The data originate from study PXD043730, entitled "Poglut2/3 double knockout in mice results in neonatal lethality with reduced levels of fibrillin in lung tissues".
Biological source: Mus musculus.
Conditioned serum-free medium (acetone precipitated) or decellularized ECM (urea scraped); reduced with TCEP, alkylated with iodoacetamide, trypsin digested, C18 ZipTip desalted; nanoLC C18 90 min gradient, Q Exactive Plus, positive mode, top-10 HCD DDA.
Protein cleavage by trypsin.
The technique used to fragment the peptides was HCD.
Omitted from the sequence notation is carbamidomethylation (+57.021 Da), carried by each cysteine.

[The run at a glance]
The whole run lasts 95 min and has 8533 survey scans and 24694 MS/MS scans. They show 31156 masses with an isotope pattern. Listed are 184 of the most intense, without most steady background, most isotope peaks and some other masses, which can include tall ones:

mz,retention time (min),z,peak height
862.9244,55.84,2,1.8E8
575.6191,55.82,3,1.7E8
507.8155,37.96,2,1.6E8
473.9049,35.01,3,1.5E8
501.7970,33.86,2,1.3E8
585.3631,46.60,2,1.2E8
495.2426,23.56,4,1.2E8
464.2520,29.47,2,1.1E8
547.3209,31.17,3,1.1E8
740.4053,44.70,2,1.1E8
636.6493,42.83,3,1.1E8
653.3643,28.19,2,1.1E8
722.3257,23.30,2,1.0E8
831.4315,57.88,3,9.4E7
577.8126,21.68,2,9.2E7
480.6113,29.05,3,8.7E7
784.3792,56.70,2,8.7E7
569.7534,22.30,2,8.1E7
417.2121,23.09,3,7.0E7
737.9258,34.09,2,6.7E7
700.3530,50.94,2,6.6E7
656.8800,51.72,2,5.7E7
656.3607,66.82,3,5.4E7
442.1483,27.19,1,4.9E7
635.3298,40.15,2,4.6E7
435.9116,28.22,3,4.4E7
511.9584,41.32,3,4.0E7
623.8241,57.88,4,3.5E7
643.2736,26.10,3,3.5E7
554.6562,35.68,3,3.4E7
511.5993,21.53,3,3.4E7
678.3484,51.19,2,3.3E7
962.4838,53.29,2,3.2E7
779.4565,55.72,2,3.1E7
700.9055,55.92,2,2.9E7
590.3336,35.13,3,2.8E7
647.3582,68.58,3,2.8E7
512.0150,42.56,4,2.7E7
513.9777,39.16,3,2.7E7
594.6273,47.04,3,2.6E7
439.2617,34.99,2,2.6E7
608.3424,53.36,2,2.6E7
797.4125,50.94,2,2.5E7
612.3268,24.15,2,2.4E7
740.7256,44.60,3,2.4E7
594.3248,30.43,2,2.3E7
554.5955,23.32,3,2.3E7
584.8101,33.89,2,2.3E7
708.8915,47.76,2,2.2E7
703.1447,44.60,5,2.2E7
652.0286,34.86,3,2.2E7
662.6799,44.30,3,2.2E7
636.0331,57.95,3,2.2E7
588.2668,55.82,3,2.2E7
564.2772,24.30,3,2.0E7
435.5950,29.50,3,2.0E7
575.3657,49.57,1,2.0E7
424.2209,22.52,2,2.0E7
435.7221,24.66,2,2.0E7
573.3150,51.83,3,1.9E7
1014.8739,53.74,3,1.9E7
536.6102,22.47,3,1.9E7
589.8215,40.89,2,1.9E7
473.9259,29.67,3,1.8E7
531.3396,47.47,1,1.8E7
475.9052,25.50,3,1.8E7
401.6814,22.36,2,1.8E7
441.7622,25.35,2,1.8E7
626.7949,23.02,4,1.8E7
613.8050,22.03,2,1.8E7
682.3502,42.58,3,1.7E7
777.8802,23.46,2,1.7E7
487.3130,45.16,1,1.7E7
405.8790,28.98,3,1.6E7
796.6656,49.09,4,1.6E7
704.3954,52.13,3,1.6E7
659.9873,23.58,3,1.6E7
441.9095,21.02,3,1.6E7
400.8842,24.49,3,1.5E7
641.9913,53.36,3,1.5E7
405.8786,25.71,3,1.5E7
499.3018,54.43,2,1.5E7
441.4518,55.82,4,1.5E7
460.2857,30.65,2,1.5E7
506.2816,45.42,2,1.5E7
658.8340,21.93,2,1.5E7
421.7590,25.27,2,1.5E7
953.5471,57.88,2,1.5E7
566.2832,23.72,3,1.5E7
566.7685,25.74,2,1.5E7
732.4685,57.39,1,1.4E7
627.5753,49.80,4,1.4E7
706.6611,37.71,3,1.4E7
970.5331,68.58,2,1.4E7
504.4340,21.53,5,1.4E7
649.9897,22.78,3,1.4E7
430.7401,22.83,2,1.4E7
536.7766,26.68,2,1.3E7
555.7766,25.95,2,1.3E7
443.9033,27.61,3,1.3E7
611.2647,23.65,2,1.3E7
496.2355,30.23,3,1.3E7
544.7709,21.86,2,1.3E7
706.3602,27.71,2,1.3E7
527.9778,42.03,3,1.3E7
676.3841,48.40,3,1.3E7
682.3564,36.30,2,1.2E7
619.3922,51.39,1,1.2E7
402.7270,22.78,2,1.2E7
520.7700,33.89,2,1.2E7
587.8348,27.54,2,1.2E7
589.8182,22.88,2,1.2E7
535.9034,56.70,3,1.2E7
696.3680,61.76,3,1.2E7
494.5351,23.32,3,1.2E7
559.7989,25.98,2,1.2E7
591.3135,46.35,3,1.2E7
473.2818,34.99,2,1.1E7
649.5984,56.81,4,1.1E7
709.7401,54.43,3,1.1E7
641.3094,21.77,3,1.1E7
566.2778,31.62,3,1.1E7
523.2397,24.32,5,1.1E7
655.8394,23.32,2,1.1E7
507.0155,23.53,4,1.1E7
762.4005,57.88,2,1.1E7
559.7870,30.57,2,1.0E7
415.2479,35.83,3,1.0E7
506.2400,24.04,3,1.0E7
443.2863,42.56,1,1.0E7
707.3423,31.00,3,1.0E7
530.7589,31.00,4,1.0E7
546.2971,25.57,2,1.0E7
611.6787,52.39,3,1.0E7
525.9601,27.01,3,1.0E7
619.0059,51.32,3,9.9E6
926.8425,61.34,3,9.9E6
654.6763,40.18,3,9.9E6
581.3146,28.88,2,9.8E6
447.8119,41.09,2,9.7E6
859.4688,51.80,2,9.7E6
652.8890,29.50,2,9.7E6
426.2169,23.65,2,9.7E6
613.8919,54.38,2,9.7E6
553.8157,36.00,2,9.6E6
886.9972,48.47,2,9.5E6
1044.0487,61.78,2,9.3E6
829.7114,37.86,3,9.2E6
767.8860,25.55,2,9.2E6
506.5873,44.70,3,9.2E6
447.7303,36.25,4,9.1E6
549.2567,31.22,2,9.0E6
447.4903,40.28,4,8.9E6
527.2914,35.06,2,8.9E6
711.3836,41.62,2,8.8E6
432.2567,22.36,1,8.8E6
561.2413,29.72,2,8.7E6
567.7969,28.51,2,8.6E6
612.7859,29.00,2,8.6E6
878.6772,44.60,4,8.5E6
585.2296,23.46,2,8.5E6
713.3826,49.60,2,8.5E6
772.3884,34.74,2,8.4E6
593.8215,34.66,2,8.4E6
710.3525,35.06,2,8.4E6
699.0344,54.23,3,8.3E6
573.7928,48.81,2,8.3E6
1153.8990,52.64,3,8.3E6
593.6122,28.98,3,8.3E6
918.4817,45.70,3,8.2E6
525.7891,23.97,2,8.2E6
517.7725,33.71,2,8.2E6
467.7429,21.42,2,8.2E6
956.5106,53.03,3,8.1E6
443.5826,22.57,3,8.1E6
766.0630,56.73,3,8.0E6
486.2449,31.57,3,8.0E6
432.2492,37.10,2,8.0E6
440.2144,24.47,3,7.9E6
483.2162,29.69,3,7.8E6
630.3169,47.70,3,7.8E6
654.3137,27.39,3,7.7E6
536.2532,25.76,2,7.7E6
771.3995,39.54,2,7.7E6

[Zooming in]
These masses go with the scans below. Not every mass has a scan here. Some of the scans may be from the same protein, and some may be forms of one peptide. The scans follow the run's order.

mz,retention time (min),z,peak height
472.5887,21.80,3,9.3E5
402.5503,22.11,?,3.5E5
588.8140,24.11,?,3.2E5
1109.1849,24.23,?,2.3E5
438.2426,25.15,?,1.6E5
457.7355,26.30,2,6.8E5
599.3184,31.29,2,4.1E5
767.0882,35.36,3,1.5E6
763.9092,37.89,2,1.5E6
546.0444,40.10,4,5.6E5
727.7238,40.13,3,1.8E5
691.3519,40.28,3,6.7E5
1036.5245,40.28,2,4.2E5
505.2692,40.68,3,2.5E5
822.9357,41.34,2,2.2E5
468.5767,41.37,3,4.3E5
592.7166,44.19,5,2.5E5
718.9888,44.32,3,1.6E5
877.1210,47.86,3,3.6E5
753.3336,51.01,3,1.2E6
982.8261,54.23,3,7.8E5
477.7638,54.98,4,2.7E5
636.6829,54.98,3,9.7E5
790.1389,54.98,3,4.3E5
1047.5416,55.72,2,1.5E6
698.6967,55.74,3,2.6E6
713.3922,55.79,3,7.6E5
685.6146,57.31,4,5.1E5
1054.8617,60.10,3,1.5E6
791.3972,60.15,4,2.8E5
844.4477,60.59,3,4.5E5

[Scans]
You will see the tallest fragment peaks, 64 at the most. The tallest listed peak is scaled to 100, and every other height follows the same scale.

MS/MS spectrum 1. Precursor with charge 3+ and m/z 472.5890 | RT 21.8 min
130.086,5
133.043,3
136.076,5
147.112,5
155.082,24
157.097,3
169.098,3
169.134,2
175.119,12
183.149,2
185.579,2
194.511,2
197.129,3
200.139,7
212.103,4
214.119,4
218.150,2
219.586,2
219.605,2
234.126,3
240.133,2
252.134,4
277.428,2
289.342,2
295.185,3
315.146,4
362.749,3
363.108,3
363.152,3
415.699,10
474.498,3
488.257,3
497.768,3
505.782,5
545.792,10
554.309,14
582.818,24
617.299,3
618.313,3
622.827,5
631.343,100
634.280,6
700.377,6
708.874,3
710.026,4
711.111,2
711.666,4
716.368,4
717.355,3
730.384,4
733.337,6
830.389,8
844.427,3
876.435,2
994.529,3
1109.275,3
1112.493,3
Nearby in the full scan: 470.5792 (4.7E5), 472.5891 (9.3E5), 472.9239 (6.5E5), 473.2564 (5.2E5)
Candidates, best first: {"GPPGPPGRPGNSGIR": "90%"}
Source protein: Collagen alpha-1(XII) chain (Col12a1, Q60847)
Annotated peaks:
  631.34 y13^2
  155.08 b2
  582.82 y12^2
  554.31 y11^2
  175.12 y1
  545.79 y11-NH3^2
  700.38 y7
  505.78 y10^2
  622.83 y13-NH3^2
  252.13 b3
  234.13 b3-H2O

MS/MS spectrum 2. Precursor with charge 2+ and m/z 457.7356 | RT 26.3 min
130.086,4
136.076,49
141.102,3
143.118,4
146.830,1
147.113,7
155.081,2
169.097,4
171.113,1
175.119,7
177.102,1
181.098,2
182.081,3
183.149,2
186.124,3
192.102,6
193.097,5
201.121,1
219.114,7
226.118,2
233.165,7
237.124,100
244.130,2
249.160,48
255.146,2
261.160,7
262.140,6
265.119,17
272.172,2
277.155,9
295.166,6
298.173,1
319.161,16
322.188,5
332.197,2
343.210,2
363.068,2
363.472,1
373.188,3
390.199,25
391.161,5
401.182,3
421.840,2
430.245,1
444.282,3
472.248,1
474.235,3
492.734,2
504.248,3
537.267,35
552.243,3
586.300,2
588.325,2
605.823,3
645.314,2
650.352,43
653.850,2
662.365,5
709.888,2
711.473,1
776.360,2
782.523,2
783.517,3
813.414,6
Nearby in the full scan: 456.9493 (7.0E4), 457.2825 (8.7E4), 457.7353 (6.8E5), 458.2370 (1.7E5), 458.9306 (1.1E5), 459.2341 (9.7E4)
Candidates, best first: {"TYIFAGDK": "99%"}
Source protein: 72 kDa type IV collagenase (Mmp2, P33434)
Annotated peaks:
  237.12 a2
  136.08 immonium Y
  249.16 int(YI-CO)
  650.35 y6
  537.27 y5
  390.20 y4
  265.12 b2
  319.16 y3
  277.16 int(YI)
  147.11 y1
  233.17 int(IF-CO)
  261.16 int(IF)
  219.11 int(FA)
  813.41 y7
  262.14 y2
  391.16 int(FAGD)
  130.09 y1-NH3
  244.13 y2-H2O
  332.20 int(IFA)

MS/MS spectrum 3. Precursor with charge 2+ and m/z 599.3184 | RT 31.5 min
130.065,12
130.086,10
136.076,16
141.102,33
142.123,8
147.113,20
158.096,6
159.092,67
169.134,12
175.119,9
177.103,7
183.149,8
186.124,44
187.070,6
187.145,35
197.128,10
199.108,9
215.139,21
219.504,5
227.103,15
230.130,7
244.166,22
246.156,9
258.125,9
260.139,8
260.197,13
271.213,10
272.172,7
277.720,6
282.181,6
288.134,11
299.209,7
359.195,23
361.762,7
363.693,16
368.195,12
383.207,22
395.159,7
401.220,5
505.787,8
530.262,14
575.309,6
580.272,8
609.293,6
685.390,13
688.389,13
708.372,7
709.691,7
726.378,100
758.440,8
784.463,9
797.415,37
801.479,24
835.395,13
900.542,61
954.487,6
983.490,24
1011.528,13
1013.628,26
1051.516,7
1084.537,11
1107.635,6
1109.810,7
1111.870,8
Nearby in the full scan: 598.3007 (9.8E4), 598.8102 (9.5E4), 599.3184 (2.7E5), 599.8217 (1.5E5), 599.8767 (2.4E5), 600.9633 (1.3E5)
Candidates, best first: {"ITWAPVGNPDK": "99%"}
Source protein: Collagen alpha-1(XII) chain (Col12a1, Q60847)
Annotated peaks:
  726.38 y7
  159.09 immonium W
  797.42 y8
  187.15 a2
  983.49 y9
  359.20 y3
  383.21 b3-H2O
  215.14 b2
  147.11 y1
  363.69 y7^2
  530.26 y5
  368.20 int(PVGN)
  1084.54 y10
  288.13 int(TW)
  130.09 y1-NH3
  197.13 b2-H2O
  258.13 int(WA)
  260.14 int(TW-CO)
  580.27 int(PVGNPD)
  230.13 int(WA-CO)
  1051.52 b10
  708.37 y7-H2O
  401.22 b3

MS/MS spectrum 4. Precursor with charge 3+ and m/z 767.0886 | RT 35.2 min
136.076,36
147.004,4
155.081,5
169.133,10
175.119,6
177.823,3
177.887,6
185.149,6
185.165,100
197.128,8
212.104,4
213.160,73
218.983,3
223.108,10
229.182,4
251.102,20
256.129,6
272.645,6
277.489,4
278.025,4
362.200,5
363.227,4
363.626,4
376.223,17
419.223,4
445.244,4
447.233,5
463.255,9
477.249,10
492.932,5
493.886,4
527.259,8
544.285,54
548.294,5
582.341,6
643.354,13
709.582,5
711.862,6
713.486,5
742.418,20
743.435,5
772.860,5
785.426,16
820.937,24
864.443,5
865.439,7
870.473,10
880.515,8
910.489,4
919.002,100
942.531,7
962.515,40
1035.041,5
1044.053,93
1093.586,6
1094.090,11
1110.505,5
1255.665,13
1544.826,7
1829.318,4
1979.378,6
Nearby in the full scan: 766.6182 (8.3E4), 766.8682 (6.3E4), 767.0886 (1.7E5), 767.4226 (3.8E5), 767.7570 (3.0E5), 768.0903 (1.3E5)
Candidates, best first: {"IVYSPVAGTRPSESIVVPGNTR": "99%"}
Source protein: Collagen alpha-1(XII) chain (Col12a1, Q60847)
Annotated peaks:
  185.17 a2
  919.00 y18^2
  1044.05 y20^2
  213.16 b2
  544.29 y5
  962.52 y19^2
  136.08 immonium Y
  820.94 y16^2
  251.10 int(YS)
  742.42 y7
  376.22 b3
  785.43 y15^2
  1255.67 y12
  643.35 y6
  1094.09 y21^2 iso1
  223.11 int(YS-CO)
  870.47 y17^2
  169.13 int(PV-CO)
  463.26 b4
  527.26 y5-NH3
  197.13 int(PV)
  942.53 y9
  1093.59 y21^2
  175.12 y1
  272.65 y5^2
  1035.04 y20-H2O^2
  155.08 int(PG)
  447.23 y4
  910.49 y18-NH3^2
  445.24 b4-H2O

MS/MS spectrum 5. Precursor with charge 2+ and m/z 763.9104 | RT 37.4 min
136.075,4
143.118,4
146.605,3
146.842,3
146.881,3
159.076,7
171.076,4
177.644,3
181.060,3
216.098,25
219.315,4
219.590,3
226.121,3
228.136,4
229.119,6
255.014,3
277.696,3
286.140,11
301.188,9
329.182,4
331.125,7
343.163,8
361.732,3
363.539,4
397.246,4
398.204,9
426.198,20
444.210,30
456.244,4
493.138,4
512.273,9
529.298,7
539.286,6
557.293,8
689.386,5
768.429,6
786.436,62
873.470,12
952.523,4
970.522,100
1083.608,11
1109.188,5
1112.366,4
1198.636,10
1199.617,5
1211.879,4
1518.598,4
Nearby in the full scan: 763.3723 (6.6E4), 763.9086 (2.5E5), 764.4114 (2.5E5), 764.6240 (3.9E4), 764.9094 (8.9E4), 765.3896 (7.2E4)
Candidates, best first: {"TGGLDLPSPPSGTSLK": "99%"}
Source protein: Procollagen C-endopeptidase enhancer 1 (Pcolce, Q61398)
Annotated peaks:
  970.52 y10
  786.44 y8
  444.21 b5
  216.10 b3
  426.20 b5-H2O
  873.47 y9
  1083.61 y11
  286.14 int(GLD)
  1198.64 y12
  301.19 a4
  557.29 b6
  343.16 int(GGLD)
  529.30 a6
  159.08 b2
  768.43 y8-H2O
  539.29 b6-H2O
  229.12 int(LD)
  689.39 y7
  329.18 b4
  228.14 int(GGL)

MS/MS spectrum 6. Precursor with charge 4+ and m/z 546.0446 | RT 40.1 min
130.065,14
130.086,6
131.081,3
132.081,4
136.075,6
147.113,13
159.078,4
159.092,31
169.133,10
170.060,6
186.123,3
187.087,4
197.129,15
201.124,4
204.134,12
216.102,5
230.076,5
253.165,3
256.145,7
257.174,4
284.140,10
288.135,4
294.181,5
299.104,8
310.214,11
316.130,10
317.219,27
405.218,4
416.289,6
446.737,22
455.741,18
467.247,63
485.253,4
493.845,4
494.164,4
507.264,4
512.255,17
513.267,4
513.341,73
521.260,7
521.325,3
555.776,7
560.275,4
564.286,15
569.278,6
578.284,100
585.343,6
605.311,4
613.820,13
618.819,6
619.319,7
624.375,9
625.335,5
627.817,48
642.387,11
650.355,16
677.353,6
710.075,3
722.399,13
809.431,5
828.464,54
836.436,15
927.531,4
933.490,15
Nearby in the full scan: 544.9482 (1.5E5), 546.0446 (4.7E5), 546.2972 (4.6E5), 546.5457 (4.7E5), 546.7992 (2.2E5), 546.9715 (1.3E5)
Candidates, best first: {"LRDVTHSTMNVVWEPVLGK": "99%"}
Source protein: Collagen alpha-1(XII) chain (Col12a1, Q60847)
Annotated peaks:
  578.28 b10^2
  513.34 y5
  828.46 y7
  627.82 b11^2
  159.09 immonium W
  317.22 y3
  446.74 b8-H2O^2
  455.74 b8^2
  512.26 b9-H2O^2
  197.13 int(PV)
  147.11 y1
  722.40 b6
  204.13 y2
  642.39 y6
  310.21 int(PVL)
  316.13 int(WE)
  169.13 int(PV-CO)
  624.38 y6-H2O
  521.26 b9^2
  619.32 b11-H2O^2 iso1
  585.34 b5
  618.82 b11-H2O^2
  677.35 b12^2
  416.29 y4
  569.28 b10-H2O^2
  130.09 y1-NH3
  809.43 b7
  405.22 b7^2
  201.12 int(VT)
  927.53 y8
  288.14 int(WE-CO)
  257.17 y5^2
  253.17 b2-NH3
  186.12 y2-H2O

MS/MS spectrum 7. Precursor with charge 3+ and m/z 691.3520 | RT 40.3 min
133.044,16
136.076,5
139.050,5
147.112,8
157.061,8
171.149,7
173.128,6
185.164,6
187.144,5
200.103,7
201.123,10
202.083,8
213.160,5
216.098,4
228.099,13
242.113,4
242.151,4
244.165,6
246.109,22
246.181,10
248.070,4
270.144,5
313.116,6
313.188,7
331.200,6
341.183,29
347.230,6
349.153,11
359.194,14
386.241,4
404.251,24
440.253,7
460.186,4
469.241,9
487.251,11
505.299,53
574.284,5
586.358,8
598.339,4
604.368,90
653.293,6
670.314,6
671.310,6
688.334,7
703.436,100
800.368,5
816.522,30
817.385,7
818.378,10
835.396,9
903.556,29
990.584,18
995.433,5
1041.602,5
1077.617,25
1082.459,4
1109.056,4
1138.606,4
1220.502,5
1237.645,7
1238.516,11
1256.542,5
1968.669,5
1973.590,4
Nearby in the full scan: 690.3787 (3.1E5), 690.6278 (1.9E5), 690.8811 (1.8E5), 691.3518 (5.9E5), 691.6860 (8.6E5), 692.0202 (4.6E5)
Candidates, best first: {"SGTLQSNFCSSSLVVTGTVK": "99%"}
Source protein: Procollagen C-endopeptidase enhancer 1 (Pcolce, Q61398)
Annotated peaks:
  703.44 y7
  604.37 y6
  505.30 y5
  816.52 y8
  903.56 y9
  341.18 b4-H2O
  1077.62 y11
  404.25 y4
  246.11 b3
  990.58 y10
  133.04 immonium C(cam)
  359.19 b4
  228.10 b3-H2O
  1238.52 b12-H2O
  487.25 b5
  349.15 int(SNF)
  201.12 int(SL)
  246.18 y2
  835.40 b8
  469.24 b5-H2O
  147.11 y1
  586.36 y6-H2O
  202.08 int(SN)
  688.33 b7
  1237.65 y12
  817.39 b8-H2O
  347.23 y3
  185.16 int(LV-CO)
  670.31 b7-H2O
  173.13 int(SL-CO)
  331.20 a4
  574.28 b6
  213.16 int(LV)
  995.43 b9
  242.15 int(LQ)
  216.10 int(QS)
  386.24 y4-H2O
  1082.46 b10
  248.07 int(CS)

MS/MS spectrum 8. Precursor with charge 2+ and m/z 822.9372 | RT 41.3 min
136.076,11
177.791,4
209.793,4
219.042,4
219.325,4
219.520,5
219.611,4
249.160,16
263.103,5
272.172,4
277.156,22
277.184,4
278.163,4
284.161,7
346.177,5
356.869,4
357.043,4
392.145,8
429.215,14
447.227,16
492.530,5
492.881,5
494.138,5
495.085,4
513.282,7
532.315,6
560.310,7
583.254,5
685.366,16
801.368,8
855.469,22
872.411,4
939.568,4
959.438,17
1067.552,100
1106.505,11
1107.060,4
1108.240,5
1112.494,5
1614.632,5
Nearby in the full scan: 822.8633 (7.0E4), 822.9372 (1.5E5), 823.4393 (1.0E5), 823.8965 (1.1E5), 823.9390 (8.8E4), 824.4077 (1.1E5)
Candidates, best first: {"YLTSIPDGIPANVER": "90%"}
Source protein: Immunoglobulin superfamily member 10 (Igsf10, Q3V1M1)
Annotated peaks:
  1067.55 y10
  855.47 y8
  277.16 b2
  685.37 y6
  447.23 b4-H2O
  249.16 a2
  136.08 immonium Y
  560.31 b5-H2O

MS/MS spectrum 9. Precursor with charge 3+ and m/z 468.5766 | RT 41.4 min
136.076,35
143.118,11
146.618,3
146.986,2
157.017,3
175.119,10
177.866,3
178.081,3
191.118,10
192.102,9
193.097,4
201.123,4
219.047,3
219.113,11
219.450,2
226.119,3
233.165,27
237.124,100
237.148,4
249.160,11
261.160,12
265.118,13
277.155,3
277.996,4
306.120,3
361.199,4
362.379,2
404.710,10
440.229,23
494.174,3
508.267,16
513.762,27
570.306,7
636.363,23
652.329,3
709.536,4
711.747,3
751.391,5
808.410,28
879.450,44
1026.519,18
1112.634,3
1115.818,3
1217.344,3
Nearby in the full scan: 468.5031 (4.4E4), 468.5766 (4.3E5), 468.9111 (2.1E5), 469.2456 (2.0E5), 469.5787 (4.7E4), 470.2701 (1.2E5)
Compared with scan 2, this peptide measures about 489.25 Da heavier. Shared peaks include scan 2's b2. Moved by the same mass: scan 2's y1 to 636.36 (y4 here), y2 to 751.39 (y5 here), y3 to 808.41 (y6 here), y4 to 879.45 (y7 here), y5 to 1026.52 (y8 here).
Candidates, best first: {"TYIFAGDKFWR": "99%"}
Source protein: 72 kDa type IV collagenase (Mmp2, P33434)
Annotated peaks:
  237.12 a2
  879.45 y7
  136.08 immonium Y
  808.41 y6
  233.17 int(IF-CO)
  513.76 y8^2
  636.36 y4
  440.23 y7^2
  1026.52 y8
  508.27 y3
  265.12 b2
  261.16 int(IF)
  249.16 int(YI-CO)
  219.11 int(FA)
  175.12 y1
  404.71 y6^2
  191.12 int(FA-CO)
  570.31 y9^2
  751.39 y5
  361.20 y2
  277.16 int(YI)

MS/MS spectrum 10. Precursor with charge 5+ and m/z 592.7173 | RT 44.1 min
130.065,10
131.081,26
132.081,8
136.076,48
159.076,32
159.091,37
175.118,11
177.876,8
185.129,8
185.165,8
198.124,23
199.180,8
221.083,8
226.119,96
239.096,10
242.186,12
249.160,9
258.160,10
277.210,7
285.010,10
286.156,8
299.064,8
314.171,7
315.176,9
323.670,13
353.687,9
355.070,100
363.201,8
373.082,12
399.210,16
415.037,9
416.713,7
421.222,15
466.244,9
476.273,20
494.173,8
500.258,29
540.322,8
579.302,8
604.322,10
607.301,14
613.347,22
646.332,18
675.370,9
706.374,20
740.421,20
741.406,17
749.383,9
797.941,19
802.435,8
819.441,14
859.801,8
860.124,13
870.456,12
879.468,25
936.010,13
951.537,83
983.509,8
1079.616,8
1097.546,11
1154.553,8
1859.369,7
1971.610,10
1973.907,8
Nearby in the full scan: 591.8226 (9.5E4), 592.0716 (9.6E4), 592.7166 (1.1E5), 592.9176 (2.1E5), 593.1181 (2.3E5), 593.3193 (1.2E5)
Candidates, best first: {"GTPQPSVHWVLYDGTELKPLQLTHSR": "90%"}
Source protein: Immunoglobulin superfamily member 10 (Igsf10, Q3V1M1)
Annotated peaks:
  226.12 int(PQ)
  951.54 y8
  136.08 immonium Y
  159.09 immonium W
  159.08 b2
  500.26 y4
  131.08 a2
  879.47 y15^2
  198.12 int(PQ-CO)
  613.35 y5
  740.42 y13^2
  706.37 int(PSVHWV)
  476.27 y8^2
  797.94 y14^2
  646.33 int(PQPSVH)
  741.41 y6
  399.21 y3
  421.22 int(PSVH)
  607.30 int(PSVHW)
  936.01 y16^2
  870.46 y15-H2O^2
  242.19 int(LK)
  175.12 y1
  258.16 int(WV-CO)
  540.32 y9^2
  286.16 int(WV)
  1079.62 y9

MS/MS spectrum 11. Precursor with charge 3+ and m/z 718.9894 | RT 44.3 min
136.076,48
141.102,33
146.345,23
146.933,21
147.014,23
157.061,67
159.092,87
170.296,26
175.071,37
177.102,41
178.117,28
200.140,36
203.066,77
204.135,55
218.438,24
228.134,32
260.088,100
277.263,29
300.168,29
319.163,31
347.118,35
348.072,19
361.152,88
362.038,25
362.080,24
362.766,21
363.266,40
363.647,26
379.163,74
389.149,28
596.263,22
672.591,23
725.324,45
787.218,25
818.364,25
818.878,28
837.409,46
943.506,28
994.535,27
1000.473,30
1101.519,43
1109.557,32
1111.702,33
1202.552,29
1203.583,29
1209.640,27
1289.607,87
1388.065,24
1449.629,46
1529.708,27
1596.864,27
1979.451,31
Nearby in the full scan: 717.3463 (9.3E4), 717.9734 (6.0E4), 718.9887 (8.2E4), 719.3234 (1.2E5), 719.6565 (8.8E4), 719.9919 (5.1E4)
Candidates, best first: {"SDGFLWCSTTYNFEKDGK": "99%"}
Source protein: 72 kDa type IV collagenase (Mmp2, P33434)
Annotated peaks:
  260.09 b3
  361.15 int(TYN-H2O)
  159.09 immonium W
  1289.61 y11
  203.07 b2
  379.16 int(TYN)
  204.14 y2
  136.08 immonium Y
  1449.63 y12
  837.41 y7
  725.32 y12^2
  1101.52 y9
  175.07 a2
  347.12 int(WC)
  319.16 y3
  1000.47 y8
  1202.55 y10
  300.17 int(LW)
  389.15 b4-H2O
  818.36 y13^2

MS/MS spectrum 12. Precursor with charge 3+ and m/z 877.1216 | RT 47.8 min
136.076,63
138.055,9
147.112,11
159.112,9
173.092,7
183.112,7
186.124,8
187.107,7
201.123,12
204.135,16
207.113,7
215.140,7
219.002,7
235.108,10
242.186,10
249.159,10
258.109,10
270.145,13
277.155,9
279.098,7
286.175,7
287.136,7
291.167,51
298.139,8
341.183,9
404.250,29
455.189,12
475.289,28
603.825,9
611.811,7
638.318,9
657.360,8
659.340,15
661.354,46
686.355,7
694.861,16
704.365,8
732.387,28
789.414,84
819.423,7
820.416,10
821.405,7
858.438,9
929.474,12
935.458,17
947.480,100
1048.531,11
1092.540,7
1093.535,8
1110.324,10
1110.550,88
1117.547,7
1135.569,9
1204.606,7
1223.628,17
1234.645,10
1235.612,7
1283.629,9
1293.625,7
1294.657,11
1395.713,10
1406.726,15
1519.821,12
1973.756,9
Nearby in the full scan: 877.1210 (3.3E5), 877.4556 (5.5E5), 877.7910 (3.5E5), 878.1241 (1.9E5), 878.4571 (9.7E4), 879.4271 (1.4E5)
Candidates, best first: {"LKEGTQYDLSVTALYASGAGEALSGK": "99%"}
Source protein: Collagen alpha-1(XII) chain (Col12a1, Q60847)
Annotated peaks:
  947.48 y11
  1110.55 y12
  789.41 y9
  136.08 immonium Y
  291.17 y3
  661.35 y7
  404.25 y4
  732.39 y8
  475.29 y5
  935.46 b8
  1223.63 y13
  694.86 b13-H2O^2
  204.14 y2
  1406.73 b13
  659.34 b12-H2O^2
  201.12 int(LS)
  929.47 y11-H2O
  1519.82 b14
  147.11 y1
  1294.66 y14
  1048.53 b9
  258.11 int(AGE)
  1234.65 b11
  1395.71 y15
  249.16 int(LY-CO)
  235.11 int(YA)
  242.19 b2
  820.42 b7
  1135.57 b10
  277.16 int(LY)
  858.44 y10-H2O
  657.36 b6
  1093.54 y12-NH3
  186.12 y2-H2O
  187.11 y2-NH3
  279.10 int(YD)
  183.11 int(LS-H2O)
  1204.61 b24-H2O^2
  207.11 int(YA-CO)
  287.14 int(GTQ)
  286.18 int(TAL)
  1092.54 y12-H2O
  173.09 int(TA)
  1117.55 b10-H2O

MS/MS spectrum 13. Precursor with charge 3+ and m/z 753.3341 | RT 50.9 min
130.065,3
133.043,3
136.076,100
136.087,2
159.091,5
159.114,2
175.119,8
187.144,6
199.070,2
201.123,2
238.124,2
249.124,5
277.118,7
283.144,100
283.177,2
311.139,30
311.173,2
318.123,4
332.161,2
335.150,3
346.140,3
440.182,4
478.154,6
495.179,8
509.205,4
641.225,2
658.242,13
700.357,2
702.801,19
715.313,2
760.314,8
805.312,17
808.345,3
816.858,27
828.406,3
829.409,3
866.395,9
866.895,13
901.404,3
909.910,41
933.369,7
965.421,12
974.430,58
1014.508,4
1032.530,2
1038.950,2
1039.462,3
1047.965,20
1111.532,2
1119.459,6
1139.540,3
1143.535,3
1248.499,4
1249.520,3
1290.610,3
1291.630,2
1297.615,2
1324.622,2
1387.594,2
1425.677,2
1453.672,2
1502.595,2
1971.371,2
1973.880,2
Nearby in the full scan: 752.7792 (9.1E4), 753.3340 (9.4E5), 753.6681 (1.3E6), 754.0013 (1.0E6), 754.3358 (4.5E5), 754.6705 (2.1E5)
Candidates, best first: {"YFESVLDREWQFYCCR": "99%"}
Source protein: Dermatopontin (Dpt, Q9QZZ6)
Annotated peaks:
  283.14 a2
  136.08 immonium Y
  974.43 y14^2
  909.91 y13^2
  311.14 b2
  816.86 y11^2
  1047.97 y15^2
  702.80 y9^2
  805.31 y5
  866.90 y12^2 iso1
  658.24 y4
  965.42 y14-H2O^2
  866.40 y12^2
  495.18 y3
  760.31 y10^2
  175.12 y1
  277.12 int(FE)
  933.37 y6
  1119.46 y7
  478.15 y3-NH3
  159.09 immonium W
  249.12 int(FE-CO)
  318.12 y2-NH3
  440.18 b3
  1248.50 y8
  509.21 b4-H2O
  1139.54 b9
  133.04 immonium C(cam)
  335.15 y2
  808.35 y11-NH3^2
  641.23 y4-NH3
  1453.67 b11
  1038.95 y15-H2O^2
  1502.60 y10-NH3
  1425.68 a11

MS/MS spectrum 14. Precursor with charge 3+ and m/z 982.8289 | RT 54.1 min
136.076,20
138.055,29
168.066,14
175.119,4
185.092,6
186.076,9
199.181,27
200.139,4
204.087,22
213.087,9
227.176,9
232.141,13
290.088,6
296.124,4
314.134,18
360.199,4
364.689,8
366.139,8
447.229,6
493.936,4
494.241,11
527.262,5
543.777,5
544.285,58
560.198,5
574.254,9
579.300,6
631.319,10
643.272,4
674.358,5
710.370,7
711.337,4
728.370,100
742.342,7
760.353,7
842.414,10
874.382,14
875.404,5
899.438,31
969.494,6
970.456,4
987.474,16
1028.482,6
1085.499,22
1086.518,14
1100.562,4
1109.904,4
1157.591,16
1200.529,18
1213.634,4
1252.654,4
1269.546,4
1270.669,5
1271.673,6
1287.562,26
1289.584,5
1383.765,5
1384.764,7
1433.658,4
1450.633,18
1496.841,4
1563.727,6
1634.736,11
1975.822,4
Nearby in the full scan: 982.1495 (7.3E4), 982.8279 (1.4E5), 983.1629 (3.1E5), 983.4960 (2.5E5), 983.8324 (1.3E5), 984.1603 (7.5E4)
Candidates, best first: {"LIPDTPYSVNIVALYSDGEGNPSPSQGR": "99%"}
Source protein: Collagen alpha-1(XII) chain (Col12a1, Q60847)
Annotated peaks:
  728.37 y7
  544.29 y5
  899.44 y9
  199.18 a2
  1287.56 y13
  1085.50 y11
  136.08 immonium Y
  1450.63 y14
  314.13 int(PDT)
  1200.53 y12
  232.14 y2
  1634.74 y16
  631.32 y6
  842.41 y8
  227.18 b2
  213.09 int(PD)
  574.25 int(PDTPY)
  364.69 y7^2
  710.37 y7-H2O
  1384.76 b13 iso1
  185.09 int(PS)
  447.23 y4
  1563.73 y15
  1028.48 y10
  1383.77 b13
  527.26 y5-NH3
  711.34 y7-NH3
  296.12 int(PDT-H2O)
  360.20 y3
  1496.84 b14
  1100.56 b10
  175.12 y1
  1269.55 y13-H2O
  1213.63 b11

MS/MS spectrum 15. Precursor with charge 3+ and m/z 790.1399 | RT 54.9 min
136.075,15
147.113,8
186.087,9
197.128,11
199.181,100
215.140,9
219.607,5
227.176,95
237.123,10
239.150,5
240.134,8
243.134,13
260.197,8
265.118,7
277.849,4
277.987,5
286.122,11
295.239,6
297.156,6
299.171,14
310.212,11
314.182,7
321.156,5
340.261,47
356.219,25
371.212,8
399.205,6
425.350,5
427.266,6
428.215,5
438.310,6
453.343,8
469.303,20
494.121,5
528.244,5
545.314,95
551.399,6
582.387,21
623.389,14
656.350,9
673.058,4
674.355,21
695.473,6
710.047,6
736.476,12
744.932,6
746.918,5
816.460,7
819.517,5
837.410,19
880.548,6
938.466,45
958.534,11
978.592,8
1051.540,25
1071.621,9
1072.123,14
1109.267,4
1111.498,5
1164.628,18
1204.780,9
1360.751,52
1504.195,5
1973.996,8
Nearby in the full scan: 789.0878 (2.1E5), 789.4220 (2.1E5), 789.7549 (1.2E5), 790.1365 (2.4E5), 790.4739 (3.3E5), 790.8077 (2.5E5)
Candidates, best first: {"LILLEIGQKPVILTYEPGMIK": "99%"}
Source protein: Immunoglobulin superfamily member 10 (Igsf10, Q3V1M1)
Annotated peaks:
  199.18 a2
  545.31 y5
  227.18 b2
  1360.75 y12
  340.26 b3
  938.47 y8
  1051.54 y9
  356.22 int(LLE)
  674.36 y6
  582.39 b5
  469.30 int(ILLE)
  837.41 y7
  1164.63 y10
  136.08 immonium Y
  299.17 int(IGQ)
  1072.12 y19^2 iso1
  243.13 int(LE)
  310.21 int(PVI)
  958.53 y17^2
  197.13 int(PV)
  286.12 int(PGM)
  237.12 int(TY-CO)
  186.09 int(GQ)
  215.14 int(LT)
  1204.78 b11
  656.35 y6-H2O
  1071.62 y19^2
  260.20 y2
  453.34 b4
  147.11 y1
  265.12 int(TY)
  314.18 int(GQK)
  880.55 b8
  744.93 y13^2
  427.27 int(IGQK)
  695.47 b6
  438.31 int(KPVI)
  399.21 int(PGMI)
  425.35 a4
  428.22 int(EIGQ)

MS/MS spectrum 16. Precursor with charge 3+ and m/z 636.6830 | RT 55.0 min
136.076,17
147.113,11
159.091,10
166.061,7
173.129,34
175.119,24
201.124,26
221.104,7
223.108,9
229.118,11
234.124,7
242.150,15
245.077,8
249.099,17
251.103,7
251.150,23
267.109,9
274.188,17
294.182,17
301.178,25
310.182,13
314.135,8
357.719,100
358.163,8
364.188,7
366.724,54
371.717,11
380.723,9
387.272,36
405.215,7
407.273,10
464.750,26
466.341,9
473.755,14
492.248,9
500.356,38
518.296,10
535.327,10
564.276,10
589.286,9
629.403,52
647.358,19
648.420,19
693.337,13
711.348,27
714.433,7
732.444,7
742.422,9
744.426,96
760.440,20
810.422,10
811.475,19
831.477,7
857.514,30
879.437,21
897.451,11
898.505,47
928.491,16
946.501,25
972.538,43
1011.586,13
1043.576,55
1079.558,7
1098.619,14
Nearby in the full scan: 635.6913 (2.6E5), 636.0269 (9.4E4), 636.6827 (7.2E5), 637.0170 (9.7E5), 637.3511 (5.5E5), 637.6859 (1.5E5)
Candidates, best first: {"LHPDTFVSLSYLQIFK": "99%"}
Source protein: Immunoglobulin superfamily member 10 (Igsf10, Q3V1M1)
Annotated peaks:
  898.51 y7
  711.35 b6
  251.15 b2
  879.44 b8-H2O
  648.42 y5
  811.48 y6
  136.08 immonium Y
  294.18 y2
  1098.62 y9
  1011.59 y8
  693.34 b6-H2O
  897.45 b8
  147.11 y1
  564.28 b5
  810.42 b7
  407.27 y3
  518.30 y4-NH3
  535.33 y4
  492.25 int(SYLQ)
  314.14 int(PDT)
  405.22 int(YLQ)
  364.19 int(LSY)
  1079.56 b10-H2O

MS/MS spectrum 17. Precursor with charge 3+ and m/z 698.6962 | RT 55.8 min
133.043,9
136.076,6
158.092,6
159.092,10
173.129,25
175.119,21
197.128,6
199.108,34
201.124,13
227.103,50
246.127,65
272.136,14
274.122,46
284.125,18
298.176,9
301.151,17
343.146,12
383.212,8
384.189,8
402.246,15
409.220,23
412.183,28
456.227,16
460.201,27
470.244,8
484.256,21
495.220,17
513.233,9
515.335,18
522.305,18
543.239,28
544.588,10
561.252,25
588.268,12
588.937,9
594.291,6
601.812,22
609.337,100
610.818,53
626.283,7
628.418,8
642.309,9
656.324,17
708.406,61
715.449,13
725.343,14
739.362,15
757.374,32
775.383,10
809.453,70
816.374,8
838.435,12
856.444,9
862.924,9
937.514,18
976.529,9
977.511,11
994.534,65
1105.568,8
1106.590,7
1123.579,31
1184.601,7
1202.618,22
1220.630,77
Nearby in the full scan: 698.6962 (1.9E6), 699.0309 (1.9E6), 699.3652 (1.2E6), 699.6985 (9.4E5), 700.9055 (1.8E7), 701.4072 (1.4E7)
Candidates, best first: {"CIWTITVPEGQTVSLSFR": "99%"}
Source protein: Procollagen C-endopeptidase enhancer 1 (Pcolce, Q61398)
Annotated peaks:
  609.34 y5
  1220.63 y11
  809.45 y7
  994.53 y9
  246.13 a2
  708.41 y6
  610.82 y11^2
  227.10 int(PE)
  274.12 b2
  199.11 int(PE-CO)
  757.37 b6-H2O
  1123.58 y10
  543.24 b4-H2O
  412.18 int(PEGQ)
  460.20 b3
  173.13 int(TV-CO)
  561.25 b4
  409.22 y3
  601.81 y11-H2O^2
  1202.62 y11-H2O
  175.12 y1
  937.51 y8
  522.31 y4
  284.13 int(PEG)
  656.32 b5-H2O
  201.12 int(TV)
  977.51 y9-NH3
  159.09 immonium W
  775.38 b6
  298.18 int(TVP)
  976.53 y9-H2O
  856.44 b7-H2O
  513.23 int(PEGQT)
  133.04 a1
  1105.57 y10-H2O
  158.09 y1-NH3
  197.13 int(VP)

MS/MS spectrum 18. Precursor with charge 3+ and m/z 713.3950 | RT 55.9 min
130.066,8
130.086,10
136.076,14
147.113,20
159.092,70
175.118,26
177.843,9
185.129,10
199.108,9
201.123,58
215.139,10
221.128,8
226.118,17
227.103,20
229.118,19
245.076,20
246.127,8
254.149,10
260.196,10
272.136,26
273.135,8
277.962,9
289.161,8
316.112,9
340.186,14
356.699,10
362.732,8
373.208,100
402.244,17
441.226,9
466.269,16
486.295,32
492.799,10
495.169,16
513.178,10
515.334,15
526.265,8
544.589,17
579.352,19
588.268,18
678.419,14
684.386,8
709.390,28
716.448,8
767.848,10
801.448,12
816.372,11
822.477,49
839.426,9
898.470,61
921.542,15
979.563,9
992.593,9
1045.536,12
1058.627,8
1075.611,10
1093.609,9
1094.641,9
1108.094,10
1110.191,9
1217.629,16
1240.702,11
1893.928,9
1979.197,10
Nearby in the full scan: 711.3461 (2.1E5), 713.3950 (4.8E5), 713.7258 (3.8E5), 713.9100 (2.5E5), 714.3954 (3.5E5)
Candidates, best first: {"DKPTGPLLVATFWPELPEK": "99%"}
Source protein: 72 kDa type IV collagenase (Mmp2, P33434)
Annotated peaks:
  373.21 y3
  159.09 immonium W
  898.47 y7
  822.48 b8
  486.30 y4
  709.39 b7
  147.11 y1
  227.10 b2-NH3
  579.35 int(PTGPLL)
  226.12 b2-H2O
  1217.63 y10
  466.27 int(PTGPL)
  921.54 b9
  340.19 int(PEL)
  1045.54 y8
  1240.70 b12
  356.70 y6^2
  1075.61 b11-H2O
  130.09 y1-NH3
  441.23 y7-NH3^2
  992.59 b10
  199.11 int(PT)
  526.27 int(WPEL)
  130.07 y2-NH3^2

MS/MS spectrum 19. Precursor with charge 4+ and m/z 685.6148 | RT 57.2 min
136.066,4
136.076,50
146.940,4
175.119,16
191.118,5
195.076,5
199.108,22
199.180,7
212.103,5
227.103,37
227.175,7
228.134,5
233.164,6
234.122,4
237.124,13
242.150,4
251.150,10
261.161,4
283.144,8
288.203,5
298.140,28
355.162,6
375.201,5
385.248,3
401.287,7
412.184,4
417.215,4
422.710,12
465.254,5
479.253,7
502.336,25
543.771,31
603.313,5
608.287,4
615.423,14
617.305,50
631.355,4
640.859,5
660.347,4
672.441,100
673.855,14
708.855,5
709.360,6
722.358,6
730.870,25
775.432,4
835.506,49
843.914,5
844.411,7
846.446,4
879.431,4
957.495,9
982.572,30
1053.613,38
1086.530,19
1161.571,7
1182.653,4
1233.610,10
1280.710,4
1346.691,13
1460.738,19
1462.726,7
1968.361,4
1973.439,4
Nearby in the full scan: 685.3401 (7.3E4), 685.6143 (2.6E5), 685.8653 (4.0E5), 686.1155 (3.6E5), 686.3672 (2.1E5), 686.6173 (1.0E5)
Candidates, best first: {"LHLDHNNIEFINPEAFYGLTLLR": "99%"}
Source protein: Immunoglobulin superfamily member 10 (Igsf10, Q3V1M1)
Annotated peaks:
  672.44 y6
  617.31 b10^2
  136.08 immonium Y
  835.51 y7
  1053.61 y9
  227.10 int(PE)
  543.77 b9^2
  982.57 y8
  298.14 int(PEA)
  502.34 y4
  730.87 b12^2
  199.11 int(PE-CO)
  1086.53 b9
  1460.74 b12
  175.12 y1
  673.86 b11^2
  615.42 y5
  1346.69 b11
  422.71 b7^2
  1233.61 b10
  251.15 b2
  957.50 b8
  844.41 b7
  1161.57 b20-NH3^2
  227.18 int(LL)
  199.18 int(LL-CO)
  401.29 y3
  233.16 int(FI-CO)
  722.36 b12-NH3^2
  228.13 int(NI)
  375.20 int(FIN)
  288.20 y2
  843.91 b14^2
  212.10 int(NP)
  261.16 int(FI)
  412.18 int(NPEA)
  879.43 b15^2
  631.36 y11-H2O^2
  1182.65 y10
  385.25 int(GLTL)

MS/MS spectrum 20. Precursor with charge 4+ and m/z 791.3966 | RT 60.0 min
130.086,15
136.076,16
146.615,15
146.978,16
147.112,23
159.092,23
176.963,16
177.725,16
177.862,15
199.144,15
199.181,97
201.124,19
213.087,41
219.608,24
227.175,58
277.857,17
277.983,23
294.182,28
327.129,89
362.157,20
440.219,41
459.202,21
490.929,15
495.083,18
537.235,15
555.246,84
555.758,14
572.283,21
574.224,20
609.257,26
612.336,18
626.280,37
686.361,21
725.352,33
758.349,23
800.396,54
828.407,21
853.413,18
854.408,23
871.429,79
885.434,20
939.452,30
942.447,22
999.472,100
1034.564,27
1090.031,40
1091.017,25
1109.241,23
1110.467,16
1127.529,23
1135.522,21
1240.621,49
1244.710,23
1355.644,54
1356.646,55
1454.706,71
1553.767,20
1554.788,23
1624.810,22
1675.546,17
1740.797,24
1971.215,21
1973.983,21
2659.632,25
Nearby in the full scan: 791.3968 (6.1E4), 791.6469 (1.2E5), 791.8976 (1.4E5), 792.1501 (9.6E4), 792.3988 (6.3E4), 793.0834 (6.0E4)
Candidates, best first: {"LIADSWNAIPDNLDAVVDLQGGGHSYFFK": "99%"}
Source protein: 72 kDa type IV collagenase (Mmp2, P33434)
Annotated peaks:
  999.47 y9
  199.18 a2
  327.13 int(PDN)
  555.25 int(PDNLD)
  871.43 b8
  1454.71 y13
  227.18 b2
  1356.65 y12 iso1
  1355.64 y12
  800.40 b7
  1240.62 y11
  213.09 int(PD)
  1090.03 y20^2
  626.28 int(PDNLDA)
  294.18 y2
  1127.53 y10
  159.09 immonium W
  147.11 y1
  854.41 b8-NH3
  1624.81 y15
  942.45 y8
  828.41 y6
  686.36 b6
  459.20 int(SWNA)
  885.43 y7
  1553.77 y14
  853.41 b8-H2O
  136.08 immonium Y
  199.14 int(VV)
  130.09 y1-NH3
  555.76 y10-NH3^2

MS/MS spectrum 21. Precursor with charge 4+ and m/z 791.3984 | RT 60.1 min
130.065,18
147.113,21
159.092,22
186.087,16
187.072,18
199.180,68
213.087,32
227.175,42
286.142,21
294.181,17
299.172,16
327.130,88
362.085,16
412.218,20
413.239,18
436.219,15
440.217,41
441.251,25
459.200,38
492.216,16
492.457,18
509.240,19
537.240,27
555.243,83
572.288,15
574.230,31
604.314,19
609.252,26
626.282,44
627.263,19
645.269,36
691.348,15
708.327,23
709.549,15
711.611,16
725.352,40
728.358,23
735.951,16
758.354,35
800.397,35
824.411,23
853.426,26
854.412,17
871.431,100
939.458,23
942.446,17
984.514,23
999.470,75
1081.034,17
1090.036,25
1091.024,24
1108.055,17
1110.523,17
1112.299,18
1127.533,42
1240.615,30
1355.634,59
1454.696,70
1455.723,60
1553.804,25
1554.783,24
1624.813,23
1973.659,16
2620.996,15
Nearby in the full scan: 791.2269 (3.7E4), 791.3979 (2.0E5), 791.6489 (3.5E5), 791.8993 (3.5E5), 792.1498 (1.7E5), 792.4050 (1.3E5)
Same precursor as scan 20 and at about the same time. The peaks in common include scan 20's y8, y9, y10, y11, y12, y13, y15 and y20^2.
Candidates, best first: {"LIADSWNAIPDNLDAVVDLQGGGHSYFFK": "99%"}
Source protein: 72 kDa type IV collagenase (Mmp2, P33434)
Annotated peaks:
  871.43 b8
  327.13 int(PDN)
  555.24 int(PDNLD)
  999.47 y9
  1454.70 y13
  199.18 a2
  1355.63 y12
  626.28 int(PDNLDA)
  227.18 b2
  1127.53 y10
  440.22 int(IPDN)
  459.20 int(SWNA)
  800.40 b7
  213.09 int(PD)
  1240.62 y11
  853.43 b8-H2O
  1090.04 y20^2
  441.25 y3
  1624.81 y15
  984.51 b9
  159.09 immonium W
  147.11 y1
  286.14 int(DAV)
  604.31 y4
  413.24 b4
  187.07 int(AD)
  942.45 y8
  1081.03 y20-H2O^2
  294.18 y2
  854.41 b8-NH3
  299.17 int(NAI)
  186.09 int(NA)
  691.35 y5

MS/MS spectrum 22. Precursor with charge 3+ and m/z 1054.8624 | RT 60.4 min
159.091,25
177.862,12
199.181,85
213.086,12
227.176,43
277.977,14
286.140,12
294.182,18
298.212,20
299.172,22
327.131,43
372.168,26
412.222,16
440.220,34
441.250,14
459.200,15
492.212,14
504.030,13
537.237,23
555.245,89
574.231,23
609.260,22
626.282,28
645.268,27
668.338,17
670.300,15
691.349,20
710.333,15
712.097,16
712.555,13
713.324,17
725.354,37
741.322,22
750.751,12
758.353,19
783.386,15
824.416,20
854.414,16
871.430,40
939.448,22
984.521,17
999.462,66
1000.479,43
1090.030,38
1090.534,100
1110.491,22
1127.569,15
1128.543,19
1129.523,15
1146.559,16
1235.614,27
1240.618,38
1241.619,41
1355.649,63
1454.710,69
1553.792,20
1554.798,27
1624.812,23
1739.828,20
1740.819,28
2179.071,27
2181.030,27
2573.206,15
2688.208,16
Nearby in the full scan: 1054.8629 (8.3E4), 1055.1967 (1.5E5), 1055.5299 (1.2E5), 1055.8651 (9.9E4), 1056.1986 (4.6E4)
Same neutral mass as scan 21, at another charge and at about the same time. Shared peaks include that scan's y3, y5, y9, y11, y12, y13, y15 and y20^2.
Candidates, best first: {"LIADSWNAIPDNLDAVVDLQGGGHSYFFK": "99%"}
Source protein: 72 kDa type IV collagenase (Mmp2, P33434)
Annotated peaks:
  555.25 int(PDNLD)
  199.18 a2
  1454.71 y13
  999.46 y9
  1355.65 y12
  327.13 int(PDN)
  227.18 b2
  1241.62 y11 iso1
  871.43 b8
  1240.62 y11
  1090.03 y20^2
  626.28 int(PDNLDA)
  1740.82 y16 iso1
  1554.80 y14 iso1
  2179.07 y20
  372.17 int(WNA)
  159.09 immonium W
  1624.81 y15
  1110.49 y10-NH3
  299.17 int(NAI)
  298.21 b3
  691.35 y5
  1553.79 y14
  1739.83 y16
  294.18 y2
  984.52 b9
  668.34 b6-H2O
  854.41 b8-NH3
  1146.56 y21^2
  459.20 int(SWNA)
  441.25 y3
  213.09 int(PD)
  286.14 int(DAV)

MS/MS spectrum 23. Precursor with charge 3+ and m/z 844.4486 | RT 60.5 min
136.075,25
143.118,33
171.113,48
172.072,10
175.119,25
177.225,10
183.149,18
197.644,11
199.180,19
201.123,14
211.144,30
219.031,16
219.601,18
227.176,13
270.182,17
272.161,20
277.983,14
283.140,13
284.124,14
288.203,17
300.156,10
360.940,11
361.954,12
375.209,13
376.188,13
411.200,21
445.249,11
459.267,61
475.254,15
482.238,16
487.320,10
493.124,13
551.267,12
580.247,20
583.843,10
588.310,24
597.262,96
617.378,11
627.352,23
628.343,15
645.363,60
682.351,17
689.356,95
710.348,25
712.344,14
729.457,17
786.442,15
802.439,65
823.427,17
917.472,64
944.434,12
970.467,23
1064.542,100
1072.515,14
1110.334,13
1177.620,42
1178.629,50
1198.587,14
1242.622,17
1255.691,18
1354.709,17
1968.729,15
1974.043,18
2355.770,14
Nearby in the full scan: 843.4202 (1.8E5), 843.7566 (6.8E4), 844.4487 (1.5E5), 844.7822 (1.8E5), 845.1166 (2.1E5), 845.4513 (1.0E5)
Candidates, best first: {"AVTPLYPANQADIIFDITEGNLR": "99%"}
Source protein: Fibulin-1 (Fbln1, Q08879)
Annotated peaks:
  1064.54 y9
  597.26 int(PANQAD)
  689.36 y6
  802.44 y7
  917.47 y8
  459.27 y4
  645.36 b6
  1178.63 y10 iso1
  171.11 b2
  1177.62 y10
  143.12 a2
  211.14 int(PL)
  175.12 y1
  136.08 immonium Y
  588.31 y5
  627.35 b6-H2O
  411.20 int(PANQ)
  272.16 b3
  199.18 int(II-CO)
  183.15 int(PL-CO)
  1354.71 b13
  288.20 y2
  482.24 int(PANQA)
  475.25 int(TPLY)
  201.12 int(VT)
  376.19 int(IFD)
  227.18 int(II)
  283.14 int(PAN)
  172.07 int(GN)
  300.16 int(ADI)

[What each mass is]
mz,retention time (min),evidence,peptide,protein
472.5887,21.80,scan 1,GPPGPPGRPGNSGIR,Col12a1
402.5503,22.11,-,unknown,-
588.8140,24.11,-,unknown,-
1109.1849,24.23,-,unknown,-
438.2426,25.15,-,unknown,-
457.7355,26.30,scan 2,TYIFAGDK,Mmp2
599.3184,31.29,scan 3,ITWAPVGNPDK,Col12a1
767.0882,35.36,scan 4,IVYSPVAGTRPSESIVVPGNTR,Col12a1
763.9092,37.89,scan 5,TGGLDLPSPPSGTSLK,Pcolce
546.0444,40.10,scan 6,LRDVTHSTMNVVWEPVLGK,Col12a1
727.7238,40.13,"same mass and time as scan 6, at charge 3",LRDVTHSTMNVVWEPVLGK,Col12a1
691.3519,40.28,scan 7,SGTLQSNFCSSSLVVTGTVK,Pcolce
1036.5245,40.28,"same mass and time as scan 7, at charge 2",SGTLQSNFCSSSLVVTGTVK,Pcolce
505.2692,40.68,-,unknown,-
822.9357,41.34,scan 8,YLTSIPDGIPANVER,Igsf10
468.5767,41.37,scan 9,TYIFAGDKFWR,Mmp2
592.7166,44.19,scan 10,GTPQPSVHWVLYDGTELKPLQLTHSR,Igsf10
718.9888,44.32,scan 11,SDGFLWCSTTYNFEKDGK,Mmp2
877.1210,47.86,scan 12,LKEGTQYDLSVTALYASGAGEALSGK,Col12a1
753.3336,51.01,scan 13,YFESVLDREWQFYCCR,Dpt
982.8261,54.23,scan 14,LIPDTPYSVNIVALYSDGEGNPSPSQGR,Col12a1
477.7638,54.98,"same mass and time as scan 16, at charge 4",LHPDTFVSLSYLQIFK,Igsf10
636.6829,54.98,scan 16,LHPDTFVSLSYLQIFK,Igsf10
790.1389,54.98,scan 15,LILLEIGQKPVILTYEPGMIK,Igsf10
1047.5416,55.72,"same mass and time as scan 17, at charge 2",CIWTITVPEGQTVSLSFR,Pcolce
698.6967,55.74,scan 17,CIWTITVPEGQTVSLSFR,Pcolce
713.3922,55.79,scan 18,DKPTGPLLVATFWPELPEK,Mmp2
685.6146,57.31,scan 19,LHLDHNNIEFINPEAFYGLTLLR,Igsf10
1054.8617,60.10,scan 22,LIADSWNAIPDNLDAVVDLQGGGHSYFFK,Mmp2
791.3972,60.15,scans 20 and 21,LIADSWNAIPDNLDAVVDLQGGGHSYFFK,Mmp2
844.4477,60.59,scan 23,AVTPLYPANQADIIFDITEGNLR,Fbln1

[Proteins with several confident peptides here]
- Scans 1, 3, 4, 6, 12 and 14: 6 peptides of Collagen alpha-1(XII) chain (Col12a1, Q60847). These scans cover residues 873-898, 1574-1592, 1687-1697, 1968-1989, 1996-2023 and 3023-3037 of its 3120 residues.
- Scans 2, 9, 11, 18, 20, 21 and 22: 5 peptides of 72 kDa type IV collagenase (Mmp2, P33434). These scans cover residues 253-270, 503-521, 582-592 and 607-635 of its 662 residues.
- Scans 5, 7 and 17: 3 peptides of Procollagen C-endopeptidase enhancer 1 (Pcolce, Q61398). These scans cover residues 62-79, 348-367 and 389-404 of its 468 residues.
- Scans 8, 10, 15, 16 and 19: 5 peptides of Immunoglobulin superfamily member 10 (Igsf10, Q3V1M1). These scans cover residues 47-61, 134-156, 168-183, 1839-1864 and 2394-2414 of its 2594 residues.